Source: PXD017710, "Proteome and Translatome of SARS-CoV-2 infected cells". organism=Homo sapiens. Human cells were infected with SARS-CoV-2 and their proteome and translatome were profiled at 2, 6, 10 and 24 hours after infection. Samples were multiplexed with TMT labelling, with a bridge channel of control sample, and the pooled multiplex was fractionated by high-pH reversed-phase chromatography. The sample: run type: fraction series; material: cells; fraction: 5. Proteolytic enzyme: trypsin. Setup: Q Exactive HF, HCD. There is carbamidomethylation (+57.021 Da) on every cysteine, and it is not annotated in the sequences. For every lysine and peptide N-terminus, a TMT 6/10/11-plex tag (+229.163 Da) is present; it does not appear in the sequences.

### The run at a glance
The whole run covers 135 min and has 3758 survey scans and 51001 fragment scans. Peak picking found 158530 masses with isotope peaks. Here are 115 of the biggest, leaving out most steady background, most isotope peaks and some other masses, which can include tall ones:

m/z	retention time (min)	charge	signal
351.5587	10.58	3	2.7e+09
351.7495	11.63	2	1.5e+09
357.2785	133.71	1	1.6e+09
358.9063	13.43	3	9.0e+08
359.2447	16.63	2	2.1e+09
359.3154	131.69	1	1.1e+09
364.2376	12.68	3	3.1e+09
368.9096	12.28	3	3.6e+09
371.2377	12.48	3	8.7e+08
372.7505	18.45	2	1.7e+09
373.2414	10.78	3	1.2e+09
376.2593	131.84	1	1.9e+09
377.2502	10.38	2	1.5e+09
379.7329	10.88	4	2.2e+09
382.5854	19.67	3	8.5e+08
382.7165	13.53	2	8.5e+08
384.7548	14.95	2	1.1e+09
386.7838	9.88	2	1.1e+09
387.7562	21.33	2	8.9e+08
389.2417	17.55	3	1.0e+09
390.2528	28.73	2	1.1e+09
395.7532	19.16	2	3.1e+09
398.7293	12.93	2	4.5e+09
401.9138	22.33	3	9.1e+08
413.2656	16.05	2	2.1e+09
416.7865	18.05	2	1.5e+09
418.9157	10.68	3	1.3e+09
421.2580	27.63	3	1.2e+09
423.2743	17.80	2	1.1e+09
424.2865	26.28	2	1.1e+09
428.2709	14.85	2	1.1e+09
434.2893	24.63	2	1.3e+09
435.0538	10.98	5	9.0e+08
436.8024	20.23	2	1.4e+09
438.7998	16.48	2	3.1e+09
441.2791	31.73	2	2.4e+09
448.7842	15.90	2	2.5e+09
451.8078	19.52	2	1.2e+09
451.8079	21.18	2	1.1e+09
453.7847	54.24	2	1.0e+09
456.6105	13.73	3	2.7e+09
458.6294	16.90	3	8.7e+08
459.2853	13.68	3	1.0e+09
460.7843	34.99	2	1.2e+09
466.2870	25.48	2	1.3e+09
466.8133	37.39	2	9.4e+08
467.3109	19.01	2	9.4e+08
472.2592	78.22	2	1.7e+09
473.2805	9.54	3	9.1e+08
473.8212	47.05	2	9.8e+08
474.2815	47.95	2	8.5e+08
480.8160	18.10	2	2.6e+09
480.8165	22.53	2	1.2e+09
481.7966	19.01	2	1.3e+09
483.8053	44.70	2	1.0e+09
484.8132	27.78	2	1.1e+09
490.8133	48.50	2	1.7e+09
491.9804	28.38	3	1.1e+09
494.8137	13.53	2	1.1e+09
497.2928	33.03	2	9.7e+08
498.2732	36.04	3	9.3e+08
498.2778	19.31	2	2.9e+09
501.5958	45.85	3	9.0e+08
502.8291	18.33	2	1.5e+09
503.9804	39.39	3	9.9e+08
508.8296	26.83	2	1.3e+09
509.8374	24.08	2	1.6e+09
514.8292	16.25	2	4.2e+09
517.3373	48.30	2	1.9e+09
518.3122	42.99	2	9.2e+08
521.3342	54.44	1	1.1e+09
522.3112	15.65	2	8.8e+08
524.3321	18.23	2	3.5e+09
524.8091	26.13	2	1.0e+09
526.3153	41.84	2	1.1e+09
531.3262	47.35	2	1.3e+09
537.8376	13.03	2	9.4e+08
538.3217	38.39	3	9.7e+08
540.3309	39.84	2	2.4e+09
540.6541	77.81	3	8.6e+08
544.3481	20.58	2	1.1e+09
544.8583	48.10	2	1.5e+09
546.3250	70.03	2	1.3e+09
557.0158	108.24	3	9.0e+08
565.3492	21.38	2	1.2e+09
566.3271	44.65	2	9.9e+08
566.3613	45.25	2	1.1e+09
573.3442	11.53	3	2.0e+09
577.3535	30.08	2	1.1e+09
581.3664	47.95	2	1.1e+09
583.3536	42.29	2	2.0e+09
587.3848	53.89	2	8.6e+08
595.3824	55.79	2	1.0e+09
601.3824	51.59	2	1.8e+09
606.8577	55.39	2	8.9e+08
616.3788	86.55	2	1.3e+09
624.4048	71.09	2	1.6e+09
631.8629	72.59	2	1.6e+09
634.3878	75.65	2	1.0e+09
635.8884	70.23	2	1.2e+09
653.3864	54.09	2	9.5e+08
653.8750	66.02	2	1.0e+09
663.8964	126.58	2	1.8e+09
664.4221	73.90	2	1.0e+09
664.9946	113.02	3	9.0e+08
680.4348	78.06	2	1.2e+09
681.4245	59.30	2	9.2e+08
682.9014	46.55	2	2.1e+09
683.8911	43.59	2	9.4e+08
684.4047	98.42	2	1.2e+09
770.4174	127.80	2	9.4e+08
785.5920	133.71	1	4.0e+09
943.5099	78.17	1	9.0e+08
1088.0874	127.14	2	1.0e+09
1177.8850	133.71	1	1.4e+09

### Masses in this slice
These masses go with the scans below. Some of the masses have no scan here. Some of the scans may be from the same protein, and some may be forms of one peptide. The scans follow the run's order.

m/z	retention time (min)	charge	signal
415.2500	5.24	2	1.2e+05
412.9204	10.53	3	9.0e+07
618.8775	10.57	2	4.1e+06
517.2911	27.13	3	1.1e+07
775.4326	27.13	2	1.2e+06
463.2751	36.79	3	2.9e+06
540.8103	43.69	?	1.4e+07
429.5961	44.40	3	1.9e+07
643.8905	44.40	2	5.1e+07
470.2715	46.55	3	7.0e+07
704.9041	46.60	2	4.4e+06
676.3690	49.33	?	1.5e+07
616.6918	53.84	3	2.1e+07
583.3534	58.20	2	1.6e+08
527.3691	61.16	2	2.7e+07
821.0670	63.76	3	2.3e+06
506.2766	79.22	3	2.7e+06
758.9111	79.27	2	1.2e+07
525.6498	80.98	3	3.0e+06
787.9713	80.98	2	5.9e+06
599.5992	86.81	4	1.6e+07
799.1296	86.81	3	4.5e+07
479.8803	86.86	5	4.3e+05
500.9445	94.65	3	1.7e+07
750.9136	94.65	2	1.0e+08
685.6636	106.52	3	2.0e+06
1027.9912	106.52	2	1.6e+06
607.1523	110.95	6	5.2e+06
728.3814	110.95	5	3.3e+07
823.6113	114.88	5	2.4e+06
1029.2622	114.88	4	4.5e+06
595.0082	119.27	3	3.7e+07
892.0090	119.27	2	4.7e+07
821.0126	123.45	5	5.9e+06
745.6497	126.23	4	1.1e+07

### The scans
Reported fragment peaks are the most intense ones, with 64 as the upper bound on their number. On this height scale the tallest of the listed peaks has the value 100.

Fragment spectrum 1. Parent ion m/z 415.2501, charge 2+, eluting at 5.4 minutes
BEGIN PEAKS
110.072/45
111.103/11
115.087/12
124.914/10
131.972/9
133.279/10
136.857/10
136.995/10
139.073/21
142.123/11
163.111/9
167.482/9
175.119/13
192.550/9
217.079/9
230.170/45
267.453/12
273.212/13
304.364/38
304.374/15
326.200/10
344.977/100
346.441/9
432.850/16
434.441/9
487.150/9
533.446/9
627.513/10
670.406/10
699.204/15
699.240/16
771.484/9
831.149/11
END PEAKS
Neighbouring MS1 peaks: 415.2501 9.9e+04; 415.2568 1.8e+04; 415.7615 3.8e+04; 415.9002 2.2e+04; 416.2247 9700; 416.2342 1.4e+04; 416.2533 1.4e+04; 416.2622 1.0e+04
Ion assignments: none made
Top hit: none found

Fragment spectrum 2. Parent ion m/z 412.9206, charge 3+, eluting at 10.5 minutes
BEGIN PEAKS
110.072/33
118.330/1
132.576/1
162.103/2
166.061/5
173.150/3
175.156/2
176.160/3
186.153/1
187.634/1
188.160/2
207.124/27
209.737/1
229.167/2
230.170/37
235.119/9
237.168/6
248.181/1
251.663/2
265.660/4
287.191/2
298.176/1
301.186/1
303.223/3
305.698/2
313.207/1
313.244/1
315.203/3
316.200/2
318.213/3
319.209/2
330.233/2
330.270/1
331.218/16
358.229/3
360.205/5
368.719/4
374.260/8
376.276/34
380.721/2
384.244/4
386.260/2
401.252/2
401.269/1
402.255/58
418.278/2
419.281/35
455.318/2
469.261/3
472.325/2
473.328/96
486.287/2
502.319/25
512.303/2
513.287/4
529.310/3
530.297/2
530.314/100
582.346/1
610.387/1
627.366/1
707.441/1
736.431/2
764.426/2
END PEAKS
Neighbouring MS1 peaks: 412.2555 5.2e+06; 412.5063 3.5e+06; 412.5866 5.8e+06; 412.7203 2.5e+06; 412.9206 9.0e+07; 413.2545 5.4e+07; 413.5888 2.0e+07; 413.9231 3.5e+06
Ion assignments: 376.276 (y1 +K); 473.328 (y2 +P); 237.168 (y2++); 610.387 (y3 +H); 305.698 (y3++); 707.441 (y4 +P); 331.218 (b1 +T); 402.255 (b2 +A); 530.314 (b3 +Q); 627.366 (b4 +P); 764.426 (b5 +H); 455.318 (y2-H2O); 384.244 (b2-H2O); 512.303 (b3-H2O); 513.287 (b3-NH3); 303.223 (a1); 374.260 (a2); 502.319 (a3); 736.431 (a5); 207.124 (int. PH-CO); 235.119 (int. PH); 110.072 (immonium H); 230.170 (cleaved tag)
Top hit: TAQPHPK (confidence 0.99)

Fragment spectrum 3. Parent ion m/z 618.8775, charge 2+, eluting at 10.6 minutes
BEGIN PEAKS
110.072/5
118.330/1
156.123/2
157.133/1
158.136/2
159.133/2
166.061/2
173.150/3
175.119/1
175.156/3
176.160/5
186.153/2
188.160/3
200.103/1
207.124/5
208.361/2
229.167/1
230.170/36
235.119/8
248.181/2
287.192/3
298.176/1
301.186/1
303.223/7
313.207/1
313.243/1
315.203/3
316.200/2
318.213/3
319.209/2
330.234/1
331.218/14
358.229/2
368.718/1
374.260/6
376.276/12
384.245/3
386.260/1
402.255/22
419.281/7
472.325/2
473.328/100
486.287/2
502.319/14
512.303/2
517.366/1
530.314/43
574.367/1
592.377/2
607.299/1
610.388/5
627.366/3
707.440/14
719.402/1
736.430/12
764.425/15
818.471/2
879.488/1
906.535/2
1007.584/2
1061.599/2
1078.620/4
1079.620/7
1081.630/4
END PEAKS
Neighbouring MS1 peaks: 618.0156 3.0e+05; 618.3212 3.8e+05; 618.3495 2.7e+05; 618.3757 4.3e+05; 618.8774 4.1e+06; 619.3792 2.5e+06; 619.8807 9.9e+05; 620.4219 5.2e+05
Same neutral mass as scan 2, at another charge and at about the same time. Recurring here: that scan's b2, b3, b4, b5, y1, y2, y3 and y4.
Ion assignments: 376.276 (y1 +K); 473.328 (y2 +P); 610.388 (y3 +H); 707.440 (y4 +P); 906.535 (y6 +AQ); 331.218 (b1 +T); 402.255 (b2 +A); 530.314 (b3 +Q); 627.366 (b4 +P); 764.425 (b5 +H); 592.377 (y3-H2O); 818.471 (y5-NH3); 384.245 (b2-H2O); 512.303 (b3-H2O); 303.223 (a1); 374.260 (a2); 502.319 (a3); 736.430 (a5); 200.103 (int. AQ); 207.124 (int. PH-CO); 235.119 (int. PH); 110.072 (immonium H); 230.170 (cleaved tag)
Top hit: TAQPHPK (confidence 0.99)

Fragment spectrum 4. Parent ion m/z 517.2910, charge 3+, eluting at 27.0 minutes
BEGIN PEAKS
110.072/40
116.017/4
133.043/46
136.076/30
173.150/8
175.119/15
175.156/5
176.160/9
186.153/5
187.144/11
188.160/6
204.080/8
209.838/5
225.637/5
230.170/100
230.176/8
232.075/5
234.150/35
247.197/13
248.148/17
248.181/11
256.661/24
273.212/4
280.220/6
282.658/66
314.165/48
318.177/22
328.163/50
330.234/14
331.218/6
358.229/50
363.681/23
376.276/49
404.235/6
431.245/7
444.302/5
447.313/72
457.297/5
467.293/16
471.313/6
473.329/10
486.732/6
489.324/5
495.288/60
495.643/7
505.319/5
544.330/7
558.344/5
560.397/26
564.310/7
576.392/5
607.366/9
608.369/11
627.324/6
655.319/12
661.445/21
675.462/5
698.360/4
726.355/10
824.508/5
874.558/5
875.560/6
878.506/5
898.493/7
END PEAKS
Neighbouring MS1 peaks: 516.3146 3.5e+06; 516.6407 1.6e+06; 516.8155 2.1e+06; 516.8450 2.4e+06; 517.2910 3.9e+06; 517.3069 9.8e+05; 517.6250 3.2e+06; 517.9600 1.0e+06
Ion assignments: 376.276 (y1 +K); 447.313 (y2 +A); 560.397 (y3 +I); 661.445 (y4 +T); 824.508 (y5 +Y); 358.229 (b1 +Q); 495.288 (b2 +H); 248.148 (b2++); 655.319 (b3 +C); 328.163 (b3++); 726.355 (b4 +A); 363.681 (b4++); 486.732 (b6-H2O++); 330.234 (a1); 467.293 (a2); 627.324 (a3); 698.360 (a4); 204.080 (int. CA-CO); 232.075 (int. CA); 110.072 (immonium H); 133.043 (immonium C(cam)); 136.076 (immonium Y); 230.170 (cleaved tag)
Top hit: QHCAYTIAK (confidence 0.99)

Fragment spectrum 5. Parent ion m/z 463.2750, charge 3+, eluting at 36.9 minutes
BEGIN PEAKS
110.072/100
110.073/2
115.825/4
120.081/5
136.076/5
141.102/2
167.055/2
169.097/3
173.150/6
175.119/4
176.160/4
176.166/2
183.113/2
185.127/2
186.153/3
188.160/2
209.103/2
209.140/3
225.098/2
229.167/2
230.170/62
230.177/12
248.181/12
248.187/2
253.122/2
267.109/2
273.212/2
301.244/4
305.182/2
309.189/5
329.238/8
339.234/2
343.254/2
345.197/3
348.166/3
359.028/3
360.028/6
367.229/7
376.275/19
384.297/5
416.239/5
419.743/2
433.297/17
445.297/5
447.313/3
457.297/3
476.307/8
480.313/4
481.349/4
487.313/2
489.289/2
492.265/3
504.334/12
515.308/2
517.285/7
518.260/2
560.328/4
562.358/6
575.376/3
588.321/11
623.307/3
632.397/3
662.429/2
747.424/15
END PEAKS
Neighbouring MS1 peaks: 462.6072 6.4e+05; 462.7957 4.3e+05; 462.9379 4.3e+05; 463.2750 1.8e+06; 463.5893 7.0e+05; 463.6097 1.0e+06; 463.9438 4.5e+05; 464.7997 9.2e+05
Ion assignments: 376.275 (y1 +K); 433.297 (y2 +G); 504.334 (y3 +A); 329.238 (b1 +V); 476.307 (b2 +F); 575.376 (b3 +V); 632.397 (b4 +G); 747.424 (b5 +D); 487.313 (y3-NH3); 301.244 (a1); 209.103 (int. HA); 110.072 (immonium H); 120.081 (immonium F); 230.170 (cleaved tag)
Top hit: VFVGDHAGK (confidence 0.99)

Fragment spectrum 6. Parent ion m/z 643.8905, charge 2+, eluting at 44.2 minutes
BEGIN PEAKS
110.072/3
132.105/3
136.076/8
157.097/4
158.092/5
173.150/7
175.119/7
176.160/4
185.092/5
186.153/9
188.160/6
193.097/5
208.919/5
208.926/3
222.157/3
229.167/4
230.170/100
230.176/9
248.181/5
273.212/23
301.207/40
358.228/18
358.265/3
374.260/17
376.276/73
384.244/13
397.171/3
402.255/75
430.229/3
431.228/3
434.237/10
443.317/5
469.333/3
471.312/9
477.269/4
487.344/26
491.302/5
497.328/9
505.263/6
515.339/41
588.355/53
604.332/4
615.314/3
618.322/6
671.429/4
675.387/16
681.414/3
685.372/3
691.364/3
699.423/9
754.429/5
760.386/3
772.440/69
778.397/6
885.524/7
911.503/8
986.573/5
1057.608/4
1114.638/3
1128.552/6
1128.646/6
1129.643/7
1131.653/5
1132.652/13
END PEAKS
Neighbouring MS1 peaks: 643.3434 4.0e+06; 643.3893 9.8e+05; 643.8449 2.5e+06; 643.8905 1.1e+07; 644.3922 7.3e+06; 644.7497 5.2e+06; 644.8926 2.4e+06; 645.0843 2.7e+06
Ion assignments: 376.276 (y1 +K); 491.302 (y2 +D); 588.355 (y3 +P); 675.387 (y4 +S); 772.440 (y5 +P); 885.524 (y6 +L); 986.573 (y7 +T); 301.207 (b1 +A); 402.255 (b2 +T); 515.339 (b3 +L); 699.423 (b5 +PS); 911.503 (b7 +PD); 358.265 (y1-H2O); 754.429 (y5-H2O); 384.244 (b2-H2O); 497.328 (b3-H2O); 681.414 (b5-H2O); 273.212 (a1); 374.260 (a2); 487.344 (a3); 671.429 (a5); 157.097 (int. PS-CO); 185.092 (int. PS); 397.171 (int. PSPD); 230.170 (cleaved tag)
Top hit: ATLPSPDK (confidence 0.99)
Likely co-fragmented peptide: SGMVSSIGYR, 2+, precursor 643.34. Ions: 175.119 (y1); 505.263 (b3); 604.332 (b4); 691.364 (b5); 778.397 (b6)

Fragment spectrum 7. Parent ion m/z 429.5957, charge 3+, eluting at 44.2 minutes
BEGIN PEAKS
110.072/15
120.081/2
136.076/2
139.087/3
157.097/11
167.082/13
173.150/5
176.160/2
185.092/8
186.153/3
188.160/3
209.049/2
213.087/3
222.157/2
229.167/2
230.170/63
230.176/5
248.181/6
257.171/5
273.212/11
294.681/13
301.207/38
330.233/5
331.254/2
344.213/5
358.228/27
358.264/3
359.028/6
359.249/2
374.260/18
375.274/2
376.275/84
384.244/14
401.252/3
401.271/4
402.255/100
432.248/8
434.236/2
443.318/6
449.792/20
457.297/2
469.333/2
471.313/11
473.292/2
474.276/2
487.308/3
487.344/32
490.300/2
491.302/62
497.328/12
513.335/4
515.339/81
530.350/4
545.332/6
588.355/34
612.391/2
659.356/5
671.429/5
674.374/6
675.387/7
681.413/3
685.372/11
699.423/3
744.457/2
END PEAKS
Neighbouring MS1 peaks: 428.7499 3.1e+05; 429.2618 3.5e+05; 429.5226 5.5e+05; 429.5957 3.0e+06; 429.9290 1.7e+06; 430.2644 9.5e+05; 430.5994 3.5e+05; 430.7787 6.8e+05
Same neutral mass as scan 6, in a different charge state and at about the same time. Shared peaks include scan 6's b1, b2, b3, b5, y1, y2, y3 and y4.
Ion assignments: 376.275 (y1 +K); 491.302 (y2 +D); 588.355 (y3 +P); 294.681 (y3++); 675.387 (y4 +S); 301.207 (b1 +A); 402.255 (b2 +T); 515.339 (b3 +L); 612.391 (b4 +P); 699.423 (b5 +S); 358.264 (y1-H2O); 359.249 (y1-NH3); 473.292 (y2-H2O); 474.276 (y2-NH3); 384.244 (b2-H2O); 497.328 (b3-H2O); 681.413 (b5-H2O); 273.212 (a1); 374.260 (a2); 487.344 (a3); 671.429 (a5); 157.097 (int. PS-CO); 167.082 (int. PS-H2O); 185.092 (int. PS); 213.087 (int. PD); 230.170 (cleaved tag)
Top hit: ATLPSPDK (confidence 0.99)

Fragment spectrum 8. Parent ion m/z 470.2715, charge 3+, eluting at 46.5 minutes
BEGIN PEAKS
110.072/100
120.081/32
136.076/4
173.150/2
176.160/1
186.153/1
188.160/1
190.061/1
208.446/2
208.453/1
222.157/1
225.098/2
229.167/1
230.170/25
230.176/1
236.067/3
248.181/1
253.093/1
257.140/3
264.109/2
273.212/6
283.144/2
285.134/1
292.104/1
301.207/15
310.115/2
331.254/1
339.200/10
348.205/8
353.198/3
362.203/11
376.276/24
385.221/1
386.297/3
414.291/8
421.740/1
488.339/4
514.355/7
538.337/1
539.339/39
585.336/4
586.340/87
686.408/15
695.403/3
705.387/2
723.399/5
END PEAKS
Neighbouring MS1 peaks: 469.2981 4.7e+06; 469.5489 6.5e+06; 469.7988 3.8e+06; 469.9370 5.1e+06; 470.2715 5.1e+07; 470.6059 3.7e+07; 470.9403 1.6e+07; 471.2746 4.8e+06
Ion assignments: 376.276 (y1 +K); 539.339 (y2 +Y); 686.408 (y3 +F); 301.207 (b1 +A); 414.291 (b2 +I); 586.340 (b4 +GD); 723.399 (b5 +H); 362.203 (b5++); 705.387 (b5-H2O); 353.198 (b5-H2O++); 273.212 (a1); 386.297 (a2); 695.403 (a5); 225.098 (int. DH-CO); 253.093 (int. DH); 257.140 (int. HF-CO); 285.134 (int. HF); 310.115 (int. GDH); 110.072 (immonium H); 120.081 (immonium F); 136.076 (immonium Y); 230.170 (cleaved tag)
Top hit: AIGDHFYK (confidence 0.99)

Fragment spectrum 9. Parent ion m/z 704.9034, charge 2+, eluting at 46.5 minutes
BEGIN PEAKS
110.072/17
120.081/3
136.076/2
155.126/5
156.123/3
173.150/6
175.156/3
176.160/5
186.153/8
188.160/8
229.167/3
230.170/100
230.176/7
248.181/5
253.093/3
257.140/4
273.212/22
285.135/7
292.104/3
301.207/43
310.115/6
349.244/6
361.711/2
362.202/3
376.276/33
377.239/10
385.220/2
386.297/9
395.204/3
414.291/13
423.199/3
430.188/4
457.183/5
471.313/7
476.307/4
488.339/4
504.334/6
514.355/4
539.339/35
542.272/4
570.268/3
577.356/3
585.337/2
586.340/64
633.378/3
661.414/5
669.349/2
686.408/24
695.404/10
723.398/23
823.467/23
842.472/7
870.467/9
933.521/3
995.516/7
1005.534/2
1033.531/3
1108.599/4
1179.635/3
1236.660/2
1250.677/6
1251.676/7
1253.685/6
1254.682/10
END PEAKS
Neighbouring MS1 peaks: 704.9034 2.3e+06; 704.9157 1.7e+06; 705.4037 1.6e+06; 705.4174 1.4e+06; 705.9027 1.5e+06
The same neutral mass as scan 8, in a different charge state and at about the same time. The peaks in common include scan 8's b1, b2, b4, b5, b5++, y1, y2 and y3.
Ion assignments: 376.276 (y1 +K); 539.339 (y2 +Y); 686.408 (y3 +F); 823.467 (y4 +H); 995.516 (y6 +GD); 1108.599 (y7 +I); 301.207 (b1 +A); 414.291 (b2 +I); 471.313 (b3 +G); 586.340 (b4 +D); 723.398 (b5 +H); 362.202 (b5++); 870.467 (b6 +F); 1033.531 (b7 +Y); 273.212 (a1); 386.297 (a2); 695.404 (a5); 842.472 (a6); 1005.534 (a7); 253.093 (int. DH); 257.140 (int. HF-CO); 285.135 (int. HF); 310.115 (int. GDH); 423.199 (int. IGDH); 457.183 (int. GDHF); 110.072 (immonium H); 120.081 (immonium F); 136.076 (immonium Y); 230.170 (cleaved tag)
Top hit: AIGDHFYK (confidence 0.99)
Likely co-fragmented peptide: FVTQAEGAK, 2+, precursor 704.92. Ions: 476.307 (b2); 504.334 (y3); 577.356 (b3); 633.378 (y4); 933.521 (y7)

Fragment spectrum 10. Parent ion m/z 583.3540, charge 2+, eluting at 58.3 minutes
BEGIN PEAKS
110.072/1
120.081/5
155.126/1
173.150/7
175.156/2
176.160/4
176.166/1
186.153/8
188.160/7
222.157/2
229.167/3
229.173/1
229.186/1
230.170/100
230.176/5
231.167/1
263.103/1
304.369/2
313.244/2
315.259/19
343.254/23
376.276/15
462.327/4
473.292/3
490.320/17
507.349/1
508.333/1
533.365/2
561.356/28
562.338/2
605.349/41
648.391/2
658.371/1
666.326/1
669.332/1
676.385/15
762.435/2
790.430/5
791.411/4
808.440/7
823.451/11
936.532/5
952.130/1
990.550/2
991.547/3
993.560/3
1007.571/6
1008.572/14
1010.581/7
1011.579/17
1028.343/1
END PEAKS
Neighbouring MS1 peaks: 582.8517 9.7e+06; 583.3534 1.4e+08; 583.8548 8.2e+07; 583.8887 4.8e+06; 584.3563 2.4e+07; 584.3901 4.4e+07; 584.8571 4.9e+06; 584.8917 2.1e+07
Ion assignments: 376.276 (y1 +K); 490.320 (y3 +GG); 605.349 (y4 +D); 823.451 (y6 +AF); 343.254 (b1 +L); 561.356 (b3 +AF); 676.385 (b4 +D); 790.430 (b6 +GG); 473.292 (y3-NH3); 658.371 (b4-H2O); 315.259 (a1); 533.365 (a3); 648.391 (a4); 762.435 (a6); 263.103 (int. FD); 120.081 (immonium F); 230.170 (cleaved tag)
Top hit: LAFDGGK (confidence 0.40)

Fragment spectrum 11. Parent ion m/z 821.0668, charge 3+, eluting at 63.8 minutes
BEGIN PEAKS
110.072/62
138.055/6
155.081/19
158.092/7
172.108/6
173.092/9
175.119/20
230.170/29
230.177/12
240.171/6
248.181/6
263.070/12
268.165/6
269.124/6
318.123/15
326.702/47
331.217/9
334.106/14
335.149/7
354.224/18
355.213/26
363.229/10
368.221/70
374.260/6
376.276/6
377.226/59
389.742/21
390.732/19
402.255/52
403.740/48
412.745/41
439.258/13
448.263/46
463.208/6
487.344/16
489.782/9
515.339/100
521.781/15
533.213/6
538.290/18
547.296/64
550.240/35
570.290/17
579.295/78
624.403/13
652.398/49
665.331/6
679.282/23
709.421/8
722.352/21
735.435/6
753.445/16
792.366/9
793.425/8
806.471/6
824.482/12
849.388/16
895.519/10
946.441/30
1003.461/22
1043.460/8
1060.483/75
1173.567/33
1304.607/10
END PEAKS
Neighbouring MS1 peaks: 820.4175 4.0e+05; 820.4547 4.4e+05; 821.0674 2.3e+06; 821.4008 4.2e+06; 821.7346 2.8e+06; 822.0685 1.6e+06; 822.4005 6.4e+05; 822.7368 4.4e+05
Ion assignments: 175.119 (y1 +R); 335.149 (y2 +C); 463.208 (y3 +Q); 550.240 (y4 +S); 679.282 (y5 +E); 792.366 (y6 +I); 849.388 (y7 +G); 946.441 (y8 +P); 1003.461 (y9 +G); 1060.483 (y10 +G); 1173.567 (y11 +L); 1304.607 (y12 +M); 331.217 (b1 +T); 402.255 (b2 +A); 515.339 (b3 +I); 652.398 (b4 +H); 326.702 (b4++); 753.445 (b5 +T); 377.226 (b5++); 824.482 (b6 +A); 412.745 (b6++); 895.519 (b7 +A); 448.263 (b7++); 521.781 (b8++ +M(+15.99)); 579.295 (b9++ +D); 158.092 (y1-NH3); 318.123 (y2-NH3); 533.213 (y4-NH3); 1043.460 (y10-NH3); 735.435 (b5-H2O); 368.221 (b5-H2O++); 806.471 (b6-H2O); 403.740 (b6-H2O++); 439.258 (b7-H2O++); 570.290 (b9-H2O++); 374.260 (a2); 487.344 (a3); 624.403 (a4); 155.081 (int. GP); 173.092 (int. TA); 263.070 (int. M(+15.99)D); 268.165 (int. PGI); 269.124 (int. GGPG); 334.106 (int. AM(+15.99)D); 110.072 (immonium H); 230.170 (cleaved tag)
Top hit: TAIHTAAM(+15.99)DMLGGPGIESQCR (confidence 0.99)

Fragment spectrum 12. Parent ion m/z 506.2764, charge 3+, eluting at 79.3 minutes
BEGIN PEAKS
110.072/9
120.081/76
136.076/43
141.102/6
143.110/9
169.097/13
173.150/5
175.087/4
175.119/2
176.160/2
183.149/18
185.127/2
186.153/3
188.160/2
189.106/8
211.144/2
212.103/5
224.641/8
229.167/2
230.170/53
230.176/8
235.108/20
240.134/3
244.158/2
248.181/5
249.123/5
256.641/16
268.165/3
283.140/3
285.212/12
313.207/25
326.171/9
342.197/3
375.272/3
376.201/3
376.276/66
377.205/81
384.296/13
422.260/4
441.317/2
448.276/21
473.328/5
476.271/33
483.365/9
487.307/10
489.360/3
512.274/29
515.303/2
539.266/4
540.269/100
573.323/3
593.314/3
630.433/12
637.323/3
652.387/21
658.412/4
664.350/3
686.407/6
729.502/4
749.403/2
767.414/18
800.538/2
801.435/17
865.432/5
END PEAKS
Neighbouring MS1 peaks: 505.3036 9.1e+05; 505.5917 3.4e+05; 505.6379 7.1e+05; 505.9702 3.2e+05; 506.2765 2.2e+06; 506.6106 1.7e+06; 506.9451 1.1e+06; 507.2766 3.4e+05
Ion assignments: 376.276 (y1 +K); 652.387 (y3 +FE); 767.414 (y4 +D); 377.205 (b1 +M(+15.99)); 540.269 (b2 +Y); 637.323 (b3 +P); 865.432 (b5 +ID); 487.307 (y2-H2O); 244.158 (y2-H2O++); 749.403 (y4-H2O); 476.271 (b2-CH4SO); 573.323 (b3-CH4SO); 686.407 (b4-CH4SO); 801.435 (b5-CH4SO); 512.274 (a2); 183.149 (int. PI-CO); 211.144 (int. PI); 326.171 (int. PID); 120.081 (immonium F); 136.076 (immonium Y); 230.170 (cleaved tag)
Top hit: M(+15.99)YPIDFEK (confidence 0.99)

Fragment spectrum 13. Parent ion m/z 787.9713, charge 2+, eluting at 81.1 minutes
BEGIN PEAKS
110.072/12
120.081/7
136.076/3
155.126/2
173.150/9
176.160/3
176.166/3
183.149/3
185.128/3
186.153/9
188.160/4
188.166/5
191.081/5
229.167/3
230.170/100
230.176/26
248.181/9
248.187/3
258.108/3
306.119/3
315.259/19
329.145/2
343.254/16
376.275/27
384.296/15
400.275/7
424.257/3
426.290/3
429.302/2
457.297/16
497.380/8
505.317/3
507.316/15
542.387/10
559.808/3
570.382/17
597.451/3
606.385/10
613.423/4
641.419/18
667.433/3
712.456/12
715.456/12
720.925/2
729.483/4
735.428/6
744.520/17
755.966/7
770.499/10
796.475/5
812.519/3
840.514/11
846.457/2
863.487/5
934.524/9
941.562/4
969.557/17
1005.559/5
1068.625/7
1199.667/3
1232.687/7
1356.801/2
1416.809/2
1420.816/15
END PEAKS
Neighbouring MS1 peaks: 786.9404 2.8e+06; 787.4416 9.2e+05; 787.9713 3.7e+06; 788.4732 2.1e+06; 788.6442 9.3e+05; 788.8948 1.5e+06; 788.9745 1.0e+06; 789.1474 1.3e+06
Ion assignments: 376.275 (y1 +K); 507.316 (y2 +M); 606.385 (y3 +V); 735.428 (y4 +E); 863.487 (y5 +Q); 934.524 (y6 +A); 1005.559 (y7 +A); 1232.687 (y10 +GGL); 343.254 (b1 +I); 400.275 (b2 +G); 457.297 (b3 +G); 570.382 (b4 +L); 641.419 (b5 +A); 712.456 (b6 +A); 840.514 (b7 +Q); 969.557 (b8 +E); 1068.625 (b9 +V); 1199.667 (b10 +M); 846.457 (y5-NH3); 315.259 (a1); 429.302 (a3); 542.387 (a4); 613.423 (a5); 812.519 (a7); 941.562 (a8); 329.145 (int. AQE); 230.170 (cleaved tag)
Top hit: IGGLAAQEVMK (confidence 0.99)

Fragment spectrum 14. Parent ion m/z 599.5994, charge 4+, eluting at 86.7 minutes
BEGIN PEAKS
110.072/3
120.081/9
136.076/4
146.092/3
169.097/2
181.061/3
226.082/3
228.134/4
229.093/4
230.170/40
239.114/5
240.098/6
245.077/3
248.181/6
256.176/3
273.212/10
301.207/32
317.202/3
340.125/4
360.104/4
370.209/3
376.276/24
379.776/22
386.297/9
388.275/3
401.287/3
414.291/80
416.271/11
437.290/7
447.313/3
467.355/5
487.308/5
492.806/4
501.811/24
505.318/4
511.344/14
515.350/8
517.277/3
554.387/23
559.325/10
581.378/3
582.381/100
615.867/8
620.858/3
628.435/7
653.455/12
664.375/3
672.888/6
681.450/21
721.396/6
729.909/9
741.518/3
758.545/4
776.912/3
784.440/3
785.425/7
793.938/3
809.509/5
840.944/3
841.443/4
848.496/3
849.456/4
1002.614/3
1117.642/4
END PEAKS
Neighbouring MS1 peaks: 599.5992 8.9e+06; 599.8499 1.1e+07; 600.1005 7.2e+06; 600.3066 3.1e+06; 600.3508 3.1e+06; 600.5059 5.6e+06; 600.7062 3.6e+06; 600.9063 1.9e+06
Ion assignments: 376.276 (y1 +K); 758.545 (y4 +LIR); 379.776 (y4++); 437.290 (y5++ +D); 1002.614 (y6 +E); 501.811 (y6++); 1117.642 (y7 +D); 559.325 (y7++); 615.867 (y8++ +L); 672.888 (y9++ +N); 729.909 (y10++ +N); 793.938 (y11++ +Q); 301.207 (b1 +A); 414.291 (b2 +L); 511.344 (b3 +P); 582.381 (b4 +A); 681.450 (b5 +V); 809.509 (b6 +Q); 515.350 (y2-NH3); 628.435 (y3-NH3); 741.518 (y4-NH3); 492.806 (y6-H2O++); 664.375 (y9-NH3++); 721.396 (y10-NH3++); 785.425 (y11-NH3++); 849.456 (y12-NH3++); 273.212 (a1); 386.297 (a2); 554.387 (a4); 653.455 (a5); 169.097 (int. PA); 228.134 (int. VQ); 229.093 (int. NN); 245.077 (int. DE); 360.104 (int. DED); 230.170 (cleaved tag)
Top hit: ALPAVQQNNLDEDLIRK (confidence 0.99)

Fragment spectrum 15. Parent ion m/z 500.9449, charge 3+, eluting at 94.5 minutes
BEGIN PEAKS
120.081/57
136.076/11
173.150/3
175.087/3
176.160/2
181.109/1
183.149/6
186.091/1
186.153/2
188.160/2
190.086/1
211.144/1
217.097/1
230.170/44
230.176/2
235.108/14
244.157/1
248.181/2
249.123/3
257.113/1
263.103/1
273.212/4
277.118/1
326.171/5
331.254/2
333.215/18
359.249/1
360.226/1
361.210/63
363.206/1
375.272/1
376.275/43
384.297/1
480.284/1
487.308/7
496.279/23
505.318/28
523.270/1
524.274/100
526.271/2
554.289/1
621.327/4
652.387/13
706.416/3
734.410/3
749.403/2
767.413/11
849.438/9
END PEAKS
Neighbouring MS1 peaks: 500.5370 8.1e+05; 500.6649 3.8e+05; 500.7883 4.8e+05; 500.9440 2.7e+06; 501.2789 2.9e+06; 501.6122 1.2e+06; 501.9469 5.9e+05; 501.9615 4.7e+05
Relative to scan 12, this peptide measures about 15.99 Da lighter. Shared peaks include that scan's y1, y3 and y4. Shifted by that mass: that scan's b1 to 361.210, b2 to 524.274, b3 to 621.327, b5 to 849.438.
Ion assignments: 376.275 (y1 +K); 505.318 (y2 +E); 652.387 (y3 +F); 767.413 (y4 +D); 361.210 (b1 +M); 524.274 (b2 +Y); 621.327 (b3 +P); 734.410 (b4 +I); 849.438 (b5 +D); 359.249 (y1-NH3); 487.308 (y2-H2O); 244.157 (y2-H2O++); 749.403 (y4-H2O); 333.215 (a1); 496.279 (a2); 706.416 (a4); 183.149 (int. PI-CO); 211.144 (int. PI); 235.108 (int. DF-CO); 249.123 (int. FE-CO); 263.103 (int. DF); 277.118 (int. FE); 326.171 (int. PID); 120.081 (immonium F); 136.076 (immonium Y); 230.170 (cleaved tag)
Top hit: MYPIDFEK (confidence 0.99)

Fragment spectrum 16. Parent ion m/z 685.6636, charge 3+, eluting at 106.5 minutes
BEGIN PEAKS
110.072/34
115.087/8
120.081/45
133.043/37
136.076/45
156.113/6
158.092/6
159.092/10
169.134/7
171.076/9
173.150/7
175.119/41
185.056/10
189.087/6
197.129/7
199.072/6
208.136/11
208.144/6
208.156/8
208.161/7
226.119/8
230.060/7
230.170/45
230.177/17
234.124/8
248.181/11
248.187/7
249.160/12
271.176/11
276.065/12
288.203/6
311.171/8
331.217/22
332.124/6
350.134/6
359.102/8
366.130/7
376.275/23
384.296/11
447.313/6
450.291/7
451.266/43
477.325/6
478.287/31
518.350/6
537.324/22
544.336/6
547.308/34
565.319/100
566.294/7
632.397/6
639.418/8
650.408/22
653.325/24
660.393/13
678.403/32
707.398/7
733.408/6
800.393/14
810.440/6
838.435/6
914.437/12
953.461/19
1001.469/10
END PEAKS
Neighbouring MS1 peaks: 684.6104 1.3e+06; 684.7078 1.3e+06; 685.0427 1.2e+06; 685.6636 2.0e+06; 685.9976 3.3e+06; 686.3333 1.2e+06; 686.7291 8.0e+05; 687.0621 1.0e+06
Ion assignments: 175.119 (y1 +R); 288.203 (y2 +I); 451.266 (y3 +Y); 566.294 (y4 +D); 653.325 (y5 +S); 800.393 (y6 +F); 914.437 (y7 +N); 1001.469 (y8 +S); 331.217 (b1 +T); 478.287 (b2 +F); 565.319 (b3 +S); 678.403 (b4 +I); 838.435 (b5 +C); 953.461 (b6 +D); 158.092 (y1-NH3); 271.176 (y2-NH3); 547.308 (b3-H2O); 660.393 (b4-H2O); 450.291 (a2); 537.324 (a3); 650.408 (a4); 810.440 (a5); 171.076 (int. TS-H2O); 189.087 (int. TS); 276.065 (int. CD); 332.124 (int. FSD-H2O); 350.134 (int. FSD); 366.130 (int. SDY); 120.081 (immonium F); 133.043 (immonium C(cam)); 136.076 (immonium Y); 230.170 (cleaved tag)
Top hit: TFSICDTSNFSDYIR (confidence 0.99)

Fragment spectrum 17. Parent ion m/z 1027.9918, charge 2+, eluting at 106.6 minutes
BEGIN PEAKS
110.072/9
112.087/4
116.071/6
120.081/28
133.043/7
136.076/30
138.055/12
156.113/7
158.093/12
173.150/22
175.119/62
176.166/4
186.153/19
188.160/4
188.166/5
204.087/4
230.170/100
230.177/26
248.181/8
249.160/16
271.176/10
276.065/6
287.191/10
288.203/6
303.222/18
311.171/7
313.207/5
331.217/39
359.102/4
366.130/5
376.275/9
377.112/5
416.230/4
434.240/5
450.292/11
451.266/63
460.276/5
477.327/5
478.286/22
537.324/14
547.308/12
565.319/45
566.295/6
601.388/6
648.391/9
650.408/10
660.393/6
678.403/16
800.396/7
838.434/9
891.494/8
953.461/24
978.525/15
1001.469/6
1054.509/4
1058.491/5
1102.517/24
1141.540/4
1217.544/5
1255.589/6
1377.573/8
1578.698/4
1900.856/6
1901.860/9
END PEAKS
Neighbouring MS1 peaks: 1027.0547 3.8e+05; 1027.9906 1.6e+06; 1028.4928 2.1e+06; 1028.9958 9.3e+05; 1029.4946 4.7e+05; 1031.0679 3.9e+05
The same neutral mass as scan 16, at another charge and at about the same time. Shared peaks include that scan's b5, b6, y1, y2, y3, y4, y6 and y8.
Ion assignments: 175.119 (y1 +R); 288.203 (y2 +I); 451.266 (y3 +Y); 566.295 (y4 +D); 800.396 (y6 +FS); 1001.469 (y8 +SN); 1102.517 (y9 +T); 1217.544 (y10 +D); 1377.573 (y11 +C); 331.217 (b1 +T); 478.286 (b2 +F); 565.319 (b3 +S); 678.403 (b4 +I); 838.434 (b5 +C); 953.461 (b6 +D); 1054.509 (b7 +T); 1141.540 (b8 +S); 1255.589 (b9 +N); 158.093 (y1-NH3); 271.176 (y2-NH3); 434.240 (y3-NH3); 460.276 (b2-H2O); 547.308 (b3-H2O); 660.393 (b4-H2O); 303.222 (a1); 450.292 (a2); 537.324 (a3); 650.408 (a4); 276.065 (int. CD); 359.102 (int. CDT-H2O); 366.130 (int. SDY); 377.112 (int. CDT); 112.087 (immonium R-NH3); 120.081 (immonium F); 133.043 (immonium C(cam)); 136.076 (immonium Y); 230.170 (cleaved tag)
Top hit: TFSICDTSNFSDYIR (confidence 0.99)

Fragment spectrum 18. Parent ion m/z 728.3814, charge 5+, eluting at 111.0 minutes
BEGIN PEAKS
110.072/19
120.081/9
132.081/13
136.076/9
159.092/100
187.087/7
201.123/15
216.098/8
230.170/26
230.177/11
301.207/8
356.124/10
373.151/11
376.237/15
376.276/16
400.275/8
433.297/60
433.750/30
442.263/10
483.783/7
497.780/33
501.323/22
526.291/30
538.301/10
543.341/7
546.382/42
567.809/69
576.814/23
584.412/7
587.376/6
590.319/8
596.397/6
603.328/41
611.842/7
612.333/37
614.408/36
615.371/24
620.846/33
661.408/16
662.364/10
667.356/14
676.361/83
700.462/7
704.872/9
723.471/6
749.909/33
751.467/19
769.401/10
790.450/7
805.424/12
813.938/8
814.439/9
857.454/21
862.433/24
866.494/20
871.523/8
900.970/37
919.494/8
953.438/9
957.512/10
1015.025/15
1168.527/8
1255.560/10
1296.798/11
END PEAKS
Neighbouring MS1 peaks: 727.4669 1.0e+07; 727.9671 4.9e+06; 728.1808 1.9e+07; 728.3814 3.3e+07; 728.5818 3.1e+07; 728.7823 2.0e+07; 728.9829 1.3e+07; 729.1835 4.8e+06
Ion assignments: 376.276 (y1 +K); 433.297 (y2 +G); 546.382 (y3 +I); 661.408 (y4 +D); 790.450 (y5 +E); 919.494 (y6 +E); 538.301 (y7++ +R); 749.909 (y10++ +FYL); 813.938 (y11++ +Q); 857.454 (y12++ +S); 900.970 (y13++ +S); 957.512 (y14++ +L); 1015.025 (y15++ +D); 301.207 (b1 +A); 400.275 (b2 +V); 501.323 (b3 +T); 614.408 (b4 +L); 751.467 (b5 +H); 376.237 (b5++); 866.494 (b6 +D); 433.750 (b6++); 497.780 (b7++ +Q); 526.291 (b8++ +G); 576.814 (b9++ +T); 612.333 (b10++ +A); 676.361 (b11++ +Q); 769.401 (b12++ +W); 862.433 (b14++ +AD); 596.397 (b4-H2O); 567.809 (b9-H2O++); 603.328 (b10-H2O++); 667.356 (b11-H2O++); 723.471 (a5); 201.123 (int. VT); 216.098 (int. SQ); 373.151 (int. WAD); 110.072 (immonium H); 120.081 (immonium F); 136.076 (immonium Y); 159.092 (immonium W); 230.170 (cleaved tag); 814.439 (y11++ isotope)
Top hit: AVTLHDQGTAQWADLSSQFYLREEDIGK selected as M+1 (confidence 0.99)

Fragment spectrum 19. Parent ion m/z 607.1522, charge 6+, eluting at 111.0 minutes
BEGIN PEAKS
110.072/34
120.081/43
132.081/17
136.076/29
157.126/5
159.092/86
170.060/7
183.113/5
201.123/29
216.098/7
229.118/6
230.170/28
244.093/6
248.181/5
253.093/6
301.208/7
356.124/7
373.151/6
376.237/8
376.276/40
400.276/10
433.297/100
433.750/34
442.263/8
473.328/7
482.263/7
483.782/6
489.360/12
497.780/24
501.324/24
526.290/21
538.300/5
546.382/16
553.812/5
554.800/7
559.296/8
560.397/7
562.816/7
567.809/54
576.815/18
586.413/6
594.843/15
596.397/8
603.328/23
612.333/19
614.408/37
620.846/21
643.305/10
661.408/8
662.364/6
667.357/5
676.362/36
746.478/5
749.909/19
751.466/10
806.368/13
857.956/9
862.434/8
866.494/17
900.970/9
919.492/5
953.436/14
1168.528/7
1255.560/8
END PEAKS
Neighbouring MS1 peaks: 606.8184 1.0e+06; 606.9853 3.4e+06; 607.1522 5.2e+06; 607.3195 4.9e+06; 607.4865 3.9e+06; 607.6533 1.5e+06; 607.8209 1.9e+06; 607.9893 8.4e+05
Ion assignments: 376.276 (y1 +K); 433.297 (y2 +G); 546.382 (y3 +I); 661.408 (y4 +D); 919.492 (y6 +EE); 538.300 (y7++ +R); 594.843 (y8++ +L); 749.909 (y10++ +FY); 900.970 (y13++ +SSQ); 301.208 (b1 +A); 400.276 (b2 +V); 501.324 (b3 +T); 614.408 (b4 +L); 751.466 (b5 +H); 376.237 (b5++); 866.494 (b6 +D); 433.750 (b6++); 497.780 (b7++ +Q); 526.290 (b8++ +G); 576.815 (b9++ +T); 612.333 (b10++ +A); 676.362 (b11++ +Q); 862.434 (b14++ +WAD); 596.397 (b4-H2O); 567.809 (b9-H2O++); 603.328 (b10-H2O++); 667.357 (b11-H2O++); 473.328 (a3); 586.413 (a4); 183.113 (int. VT-H2O); 201.123 (int. VT); 216.098 (int. SQ); 229.118 (int. DL); 244.093 (int. DQ); 253.093 (int. HD); 373.151 (int. WAD); 110.072 (immonium H); 120.081 (immonium F); 136.076 (immonium Y); 159.092 (immonium W); 230.170 (cleaved tag)
Top hit: AVTLHDQGTAQWADLSSQFYLREEDIGK selected as M+1 (confidence 0.99)

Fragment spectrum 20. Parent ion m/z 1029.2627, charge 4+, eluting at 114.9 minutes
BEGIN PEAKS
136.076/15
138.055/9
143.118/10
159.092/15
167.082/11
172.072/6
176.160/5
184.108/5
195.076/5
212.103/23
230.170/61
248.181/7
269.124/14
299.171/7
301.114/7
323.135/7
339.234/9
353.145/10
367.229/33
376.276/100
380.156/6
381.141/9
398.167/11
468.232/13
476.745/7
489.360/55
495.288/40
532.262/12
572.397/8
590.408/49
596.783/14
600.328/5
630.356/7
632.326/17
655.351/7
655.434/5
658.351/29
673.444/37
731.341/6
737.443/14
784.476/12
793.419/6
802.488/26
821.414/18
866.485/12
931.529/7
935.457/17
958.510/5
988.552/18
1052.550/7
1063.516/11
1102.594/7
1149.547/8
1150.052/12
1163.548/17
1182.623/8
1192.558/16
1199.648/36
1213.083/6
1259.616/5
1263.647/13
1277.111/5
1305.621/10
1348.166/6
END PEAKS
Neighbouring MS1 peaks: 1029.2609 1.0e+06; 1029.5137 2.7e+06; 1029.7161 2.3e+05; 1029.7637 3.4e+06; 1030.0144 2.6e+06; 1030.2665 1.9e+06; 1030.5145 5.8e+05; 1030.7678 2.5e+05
Ion assignments: 376.276 (y1 +K); 489.360 (y2 +L); 590.408 (y3 +T); 737.443 (y4 +M(+15.99)); 866.485 (y5 +E); 1052.550 (y7 +GE); 1263.647 (y9 +PN); 632.326 (y9++); 367.229 (b1 +H); 495.288 (b2 +Q); 658.351 (b3 +Y); 821.414 (b4 +Y); 935.457 (b5 +N); 468.232 (b5++); 1063.516 (b6 +Q); 532.262 (b6++); 1192.558 (b7 +E); 596.783 (b7++); 1163.548 (b15++); 1213.083 (b16++ +V); 1277.111 (b17++ +Q); 1305.621 (b18++ +G); 572.397 (y3-H2O); 673.444 (y4-CH4SO); 802.488 (y5-CH4SO); 931.529 (y6-CH4SO); 988.552 (y7-CH4SO); 1102.594 (y8-CH4SO); 1199.648 (y9-CH4SO); 600.328 (y9-CH4SO++); 731.341 (b9-H2O++); 339.234 (a1); 630.356 (a3); 793.419 (a4); 172.072 (int. NG); 184.108 (int. PN-CO); 212.103 (int. PN); 269.124 (int. PNG); 299.171 (int. QGL); 301.114 (int. NGE); 398.167 (int. PNGE); 136.076 (immonium Y); 159.092 (immonium W); 230.170 (cleaved tag)
Top hit: HQYYNQEWTLWDRFEVQGLQPNGEEM(+15.99)TLK (confidence 0.99)

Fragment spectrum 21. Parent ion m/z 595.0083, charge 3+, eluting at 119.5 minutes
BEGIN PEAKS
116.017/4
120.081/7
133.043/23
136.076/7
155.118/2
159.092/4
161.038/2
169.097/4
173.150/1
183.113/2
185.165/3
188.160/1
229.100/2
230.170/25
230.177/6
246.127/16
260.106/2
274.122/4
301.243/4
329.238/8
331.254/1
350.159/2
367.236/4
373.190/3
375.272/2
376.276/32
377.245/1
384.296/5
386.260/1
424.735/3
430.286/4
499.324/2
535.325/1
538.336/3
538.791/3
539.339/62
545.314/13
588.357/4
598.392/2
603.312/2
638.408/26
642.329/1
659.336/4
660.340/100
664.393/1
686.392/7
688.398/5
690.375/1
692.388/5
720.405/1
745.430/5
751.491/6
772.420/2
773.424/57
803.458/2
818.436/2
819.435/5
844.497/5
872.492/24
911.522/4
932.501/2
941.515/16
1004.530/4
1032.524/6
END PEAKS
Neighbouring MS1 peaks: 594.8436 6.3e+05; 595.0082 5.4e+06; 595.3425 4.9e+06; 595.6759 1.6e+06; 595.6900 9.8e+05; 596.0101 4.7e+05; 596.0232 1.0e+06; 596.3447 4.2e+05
Ion assignments: 376.276 (y1 +K); 539.339 (y2 +Y); 638.408 (y3 +V); 751.491 (y4 +L); 911.522 (y5 +C); 329.238 (b1 +V); 430.286 (b2 +T); 545.314 (b3 +D); 660.340 (b4 +D); 773.424 (b5 +L); 872.492 (b6 +V); 1032.524 (b7 +C); 642.329 (b4-H2O); 301.243 (a1); 745.430 (a5); 844.497 (a6); 1004.530 (a7); 246.127 (int. CL-CO); 260.106 (int. VC); 274.122 (int. CL); 373.190 (int. LVC); 133.043 (immonium C(cam)); 136.076 (immonium Y); 230.170 (cleaved tag)
Top hit: VTDDLVCLVYK (confidence 0.99)

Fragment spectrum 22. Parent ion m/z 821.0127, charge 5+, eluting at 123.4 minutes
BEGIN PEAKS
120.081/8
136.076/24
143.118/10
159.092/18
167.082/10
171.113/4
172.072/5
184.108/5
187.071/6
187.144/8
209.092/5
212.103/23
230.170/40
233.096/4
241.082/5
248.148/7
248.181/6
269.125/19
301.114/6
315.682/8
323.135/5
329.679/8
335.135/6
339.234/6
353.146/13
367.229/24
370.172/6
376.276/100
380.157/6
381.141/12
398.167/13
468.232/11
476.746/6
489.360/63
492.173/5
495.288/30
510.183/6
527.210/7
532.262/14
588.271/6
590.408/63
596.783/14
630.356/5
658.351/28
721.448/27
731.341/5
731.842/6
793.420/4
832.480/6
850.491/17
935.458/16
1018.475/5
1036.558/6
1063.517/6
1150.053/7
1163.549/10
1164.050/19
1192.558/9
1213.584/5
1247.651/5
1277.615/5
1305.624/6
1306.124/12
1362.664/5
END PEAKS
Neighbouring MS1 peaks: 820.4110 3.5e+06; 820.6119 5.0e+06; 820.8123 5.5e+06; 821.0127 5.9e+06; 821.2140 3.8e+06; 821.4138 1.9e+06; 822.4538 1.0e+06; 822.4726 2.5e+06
Ion assignments: 376.276 (y1 +K); 489.360 (y2 +L); 590.408 (y3 +T); 721.448 (y4 +M); 850.491 (y5 +E); 1036.558 (y7 +GE); 1247.651 (y9 +PN); 367.229 (b1 +H); 495.288 (b2 +Q); 248.148 (b2++); 658.351 (b3 +Y); 329.679 (b3++); 935.458 (b5 +YN); 468.232 (b5++); 1063.517 (b6 +Q); 532.262 (b6++); 1192.558 (b7 +E); 596.783 (b7++); 1163.549 (b15++); 1305.624 (b18++ +VQG); 832.480 (y5-H2O); 588.271 (b7-NH3++); 731.341 (b9-H2O++); 339.234 (a1); 630.356 (a3); 143.118 (int. GL-CO); 171.113 (int. GL); 172.072 (int. NG); 184.108 (int. PN-CO); 187.071 (int. GE); 212.103 (int. PN); 233.096 (int. MT); 269.125 (int. PNG); 301.114 (int. NGE); 398.167 (int. PNGE); 527.210 (int. PNGEE); 120.081 (immonium F); 136.076 (immonium Y); 159.092 (immonium W); 230.170 (cleaved tag); 731.842 (b9-H2O++ isotope); 1164.050 (b15++ isotope); 1306.124 (b18++ isotope)
Top hit: HQYYNQEWTLWDRFEVQGLQPNGEEMTLK selected as M+3 (confidence 0.95)

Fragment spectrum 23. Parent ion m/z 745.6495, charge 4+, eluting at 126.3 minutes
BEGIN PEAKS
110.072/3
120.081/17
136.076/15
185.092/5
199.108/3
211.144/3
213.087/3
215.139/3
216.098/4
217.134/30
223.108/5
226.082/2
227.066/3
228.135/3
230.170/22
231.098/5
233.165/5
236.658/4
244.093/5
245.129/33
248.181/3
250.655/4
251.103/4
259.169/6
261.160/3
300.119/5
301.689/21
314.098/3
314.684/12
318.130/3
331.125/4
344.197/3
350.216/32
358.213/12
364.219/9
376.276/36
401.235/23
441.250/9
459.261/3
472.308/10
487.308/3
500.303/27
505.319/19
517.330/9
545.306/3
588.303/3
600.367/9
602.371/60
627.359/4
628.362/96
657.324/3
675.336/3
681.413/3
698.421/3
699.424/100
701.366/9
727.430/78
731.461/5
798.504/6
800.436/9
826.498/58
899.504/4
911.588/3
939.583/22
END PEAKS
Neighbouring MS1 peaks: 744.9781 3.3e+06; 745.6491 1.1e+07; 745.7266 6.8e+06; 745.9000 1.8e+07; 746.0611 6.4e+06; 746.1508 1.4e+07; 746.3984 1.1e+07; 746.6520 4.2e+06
Ion assignments: 376.276 (y1 +K); 505.319 (y2 +E); 602.371 (y3 +P); 301.689 (y3++); 699.424 (y4 +P); 350.216 (y4++); 401.235 (b2 +GN); 500.303 (b3 +V); 628.362 (b4 +Q); 727.430 (b5 +V); 826.498 (b6 +V); 939.583 (b7 +I); 487.308 (y2-H2O); 681.413 (y4-H2O); 472.308 (a3); 600.367 (a4); 798.504 (a6); 911.588 (a7); 185.092 (int. DP-CO); 211.144 (int. IP); 213.087 (int. DP); 215.139 (int. LT); 216.098 (int. SQ); 217.134 (int. PF-CO); 223.108 (int. SY-CO); 228.135 (int. VQ); 231.098 (int. TE); 233.165 (int. FL-CO); 244.093 (int. QD); 245.129 (int. PF); 251.103 (int. SY); 261.160 (int. FL); 300.119 (int. TES-H2O); 318.130 (int. TES); 331.125 (int. SQD); 358.213 (int. IPF); 459.261 (int. PFLT); 588.303 (int. PFLTE); 675.336 (int. PFLTES); 120.081 (immonium F); 136.076 (immonium Y); 230.170 (cleaved tag)
Top hit: GNVQVVIPFLTESYSSSQDPPEK (confidence 0.90)

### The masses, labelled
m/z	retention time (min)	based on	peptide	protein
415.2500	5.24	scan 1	not assigned	-
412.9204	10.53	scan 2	TAQPHPK	HSDL2
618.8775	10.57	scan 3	TAQPHPK	HSDL2
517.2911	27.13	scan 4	QHCAYTIAK	HSDL2
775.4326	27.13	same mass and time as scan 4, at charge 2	QHCAYTIAK	HSDL2
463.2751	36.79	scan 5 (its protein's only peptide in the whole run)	VFVGDHAGK	HPS5 (rests on one peptide)
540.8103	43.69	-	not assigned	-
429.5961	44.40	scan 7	ATLPSPDK	UBA1
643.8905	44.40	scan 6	ATLPSPDK	UBA1
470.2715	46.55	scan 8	AIGDHFYK	PPM1G
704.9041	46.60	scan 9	AIGDHFYK	PPM1G
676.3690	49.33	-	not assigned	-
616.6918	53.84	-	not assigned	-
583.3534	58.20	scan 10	LAFDGGK (only a guess)	-
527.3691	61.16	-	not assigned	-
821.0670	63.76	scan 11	TAIHTAAM(+15.99)DMLGGPGIESQCR	HSDL2
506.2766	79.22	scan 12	M(+15.99)YPIDFEK	UBA1
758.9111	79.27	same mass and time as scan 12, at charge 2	M(+15.99)YPIDFEK	UBA1
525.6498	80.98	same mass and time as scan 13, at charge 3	IGGLAAQEVMK	UBA1
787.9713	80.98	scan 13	IGGLAAQEVMK	UBA1
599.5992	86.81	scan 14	ALPAVQQNNLDEDLIRK	UBA1
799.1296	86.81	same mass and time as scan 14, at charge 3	ALPAVQQNNLDEDLIRK	UBA1
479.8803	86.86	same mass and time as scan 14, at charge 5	ALPAVQQNNLDEDLIRK	UBA1
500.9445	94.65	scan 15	MYPIDFEK	UBA1
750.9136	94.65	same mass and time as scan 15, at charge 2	MYPIDFEK	UBA1
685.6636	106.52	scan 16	TFSICDTSNFSDYIR	UBA1
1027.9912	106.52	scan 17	TFSICDTSNFSDYIR	UBA1
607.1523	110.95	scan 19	AVTLHDQGTAQWADLSSQFYLREEDIGK selected as M+1	UBA1
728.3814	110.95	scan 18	AVTLHDQGTAQWADLSSQFYLREEDIGK selected as M+1	UBA1
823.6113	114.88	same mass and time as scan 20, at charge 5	HQYYNQEWTLWDRFEVQGLQPNGEEM(+15.99)TLK	UBA1
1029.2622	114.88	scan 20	HQYYNQEWTLWDRFEVQGLQPNGEEM(+15.99)TLK	UBA1
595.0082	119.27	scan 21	VTDDLVCLVYK	SRP9
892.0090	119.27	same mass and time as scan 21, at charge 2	VTDDLVCLVYK	SRP9
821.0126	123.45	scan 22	HQYYNQEWTLWDRFEVQGLQPNGEEMTLK selected as M+3	UBA1
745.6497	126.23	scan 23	GNVQVVIPFLTESYSSSQDPPEK	UBA1

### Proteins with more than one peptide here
- Scans 2, 3, 4 and 11: 3 peptides of Hydroxysteroid dehydrogenase-like protein 2 (HSDL2, Q6YN16). These scans cover residues 43-49, 164-172 and 199-219 of its 418 residues.
- Scans 6, 7, 12, 13, 14, 15, 16, 17, 18, 19, 20, 22 and 23: 8 peptides of Ubiquitin-like modifier-activating enzyme 1 (UBA1, P22314). These scans cover residues 98-125, 274-288, 369-385, 401-411, 605-627, 831-838, 844-851 and 945-973 of its 1058 residues.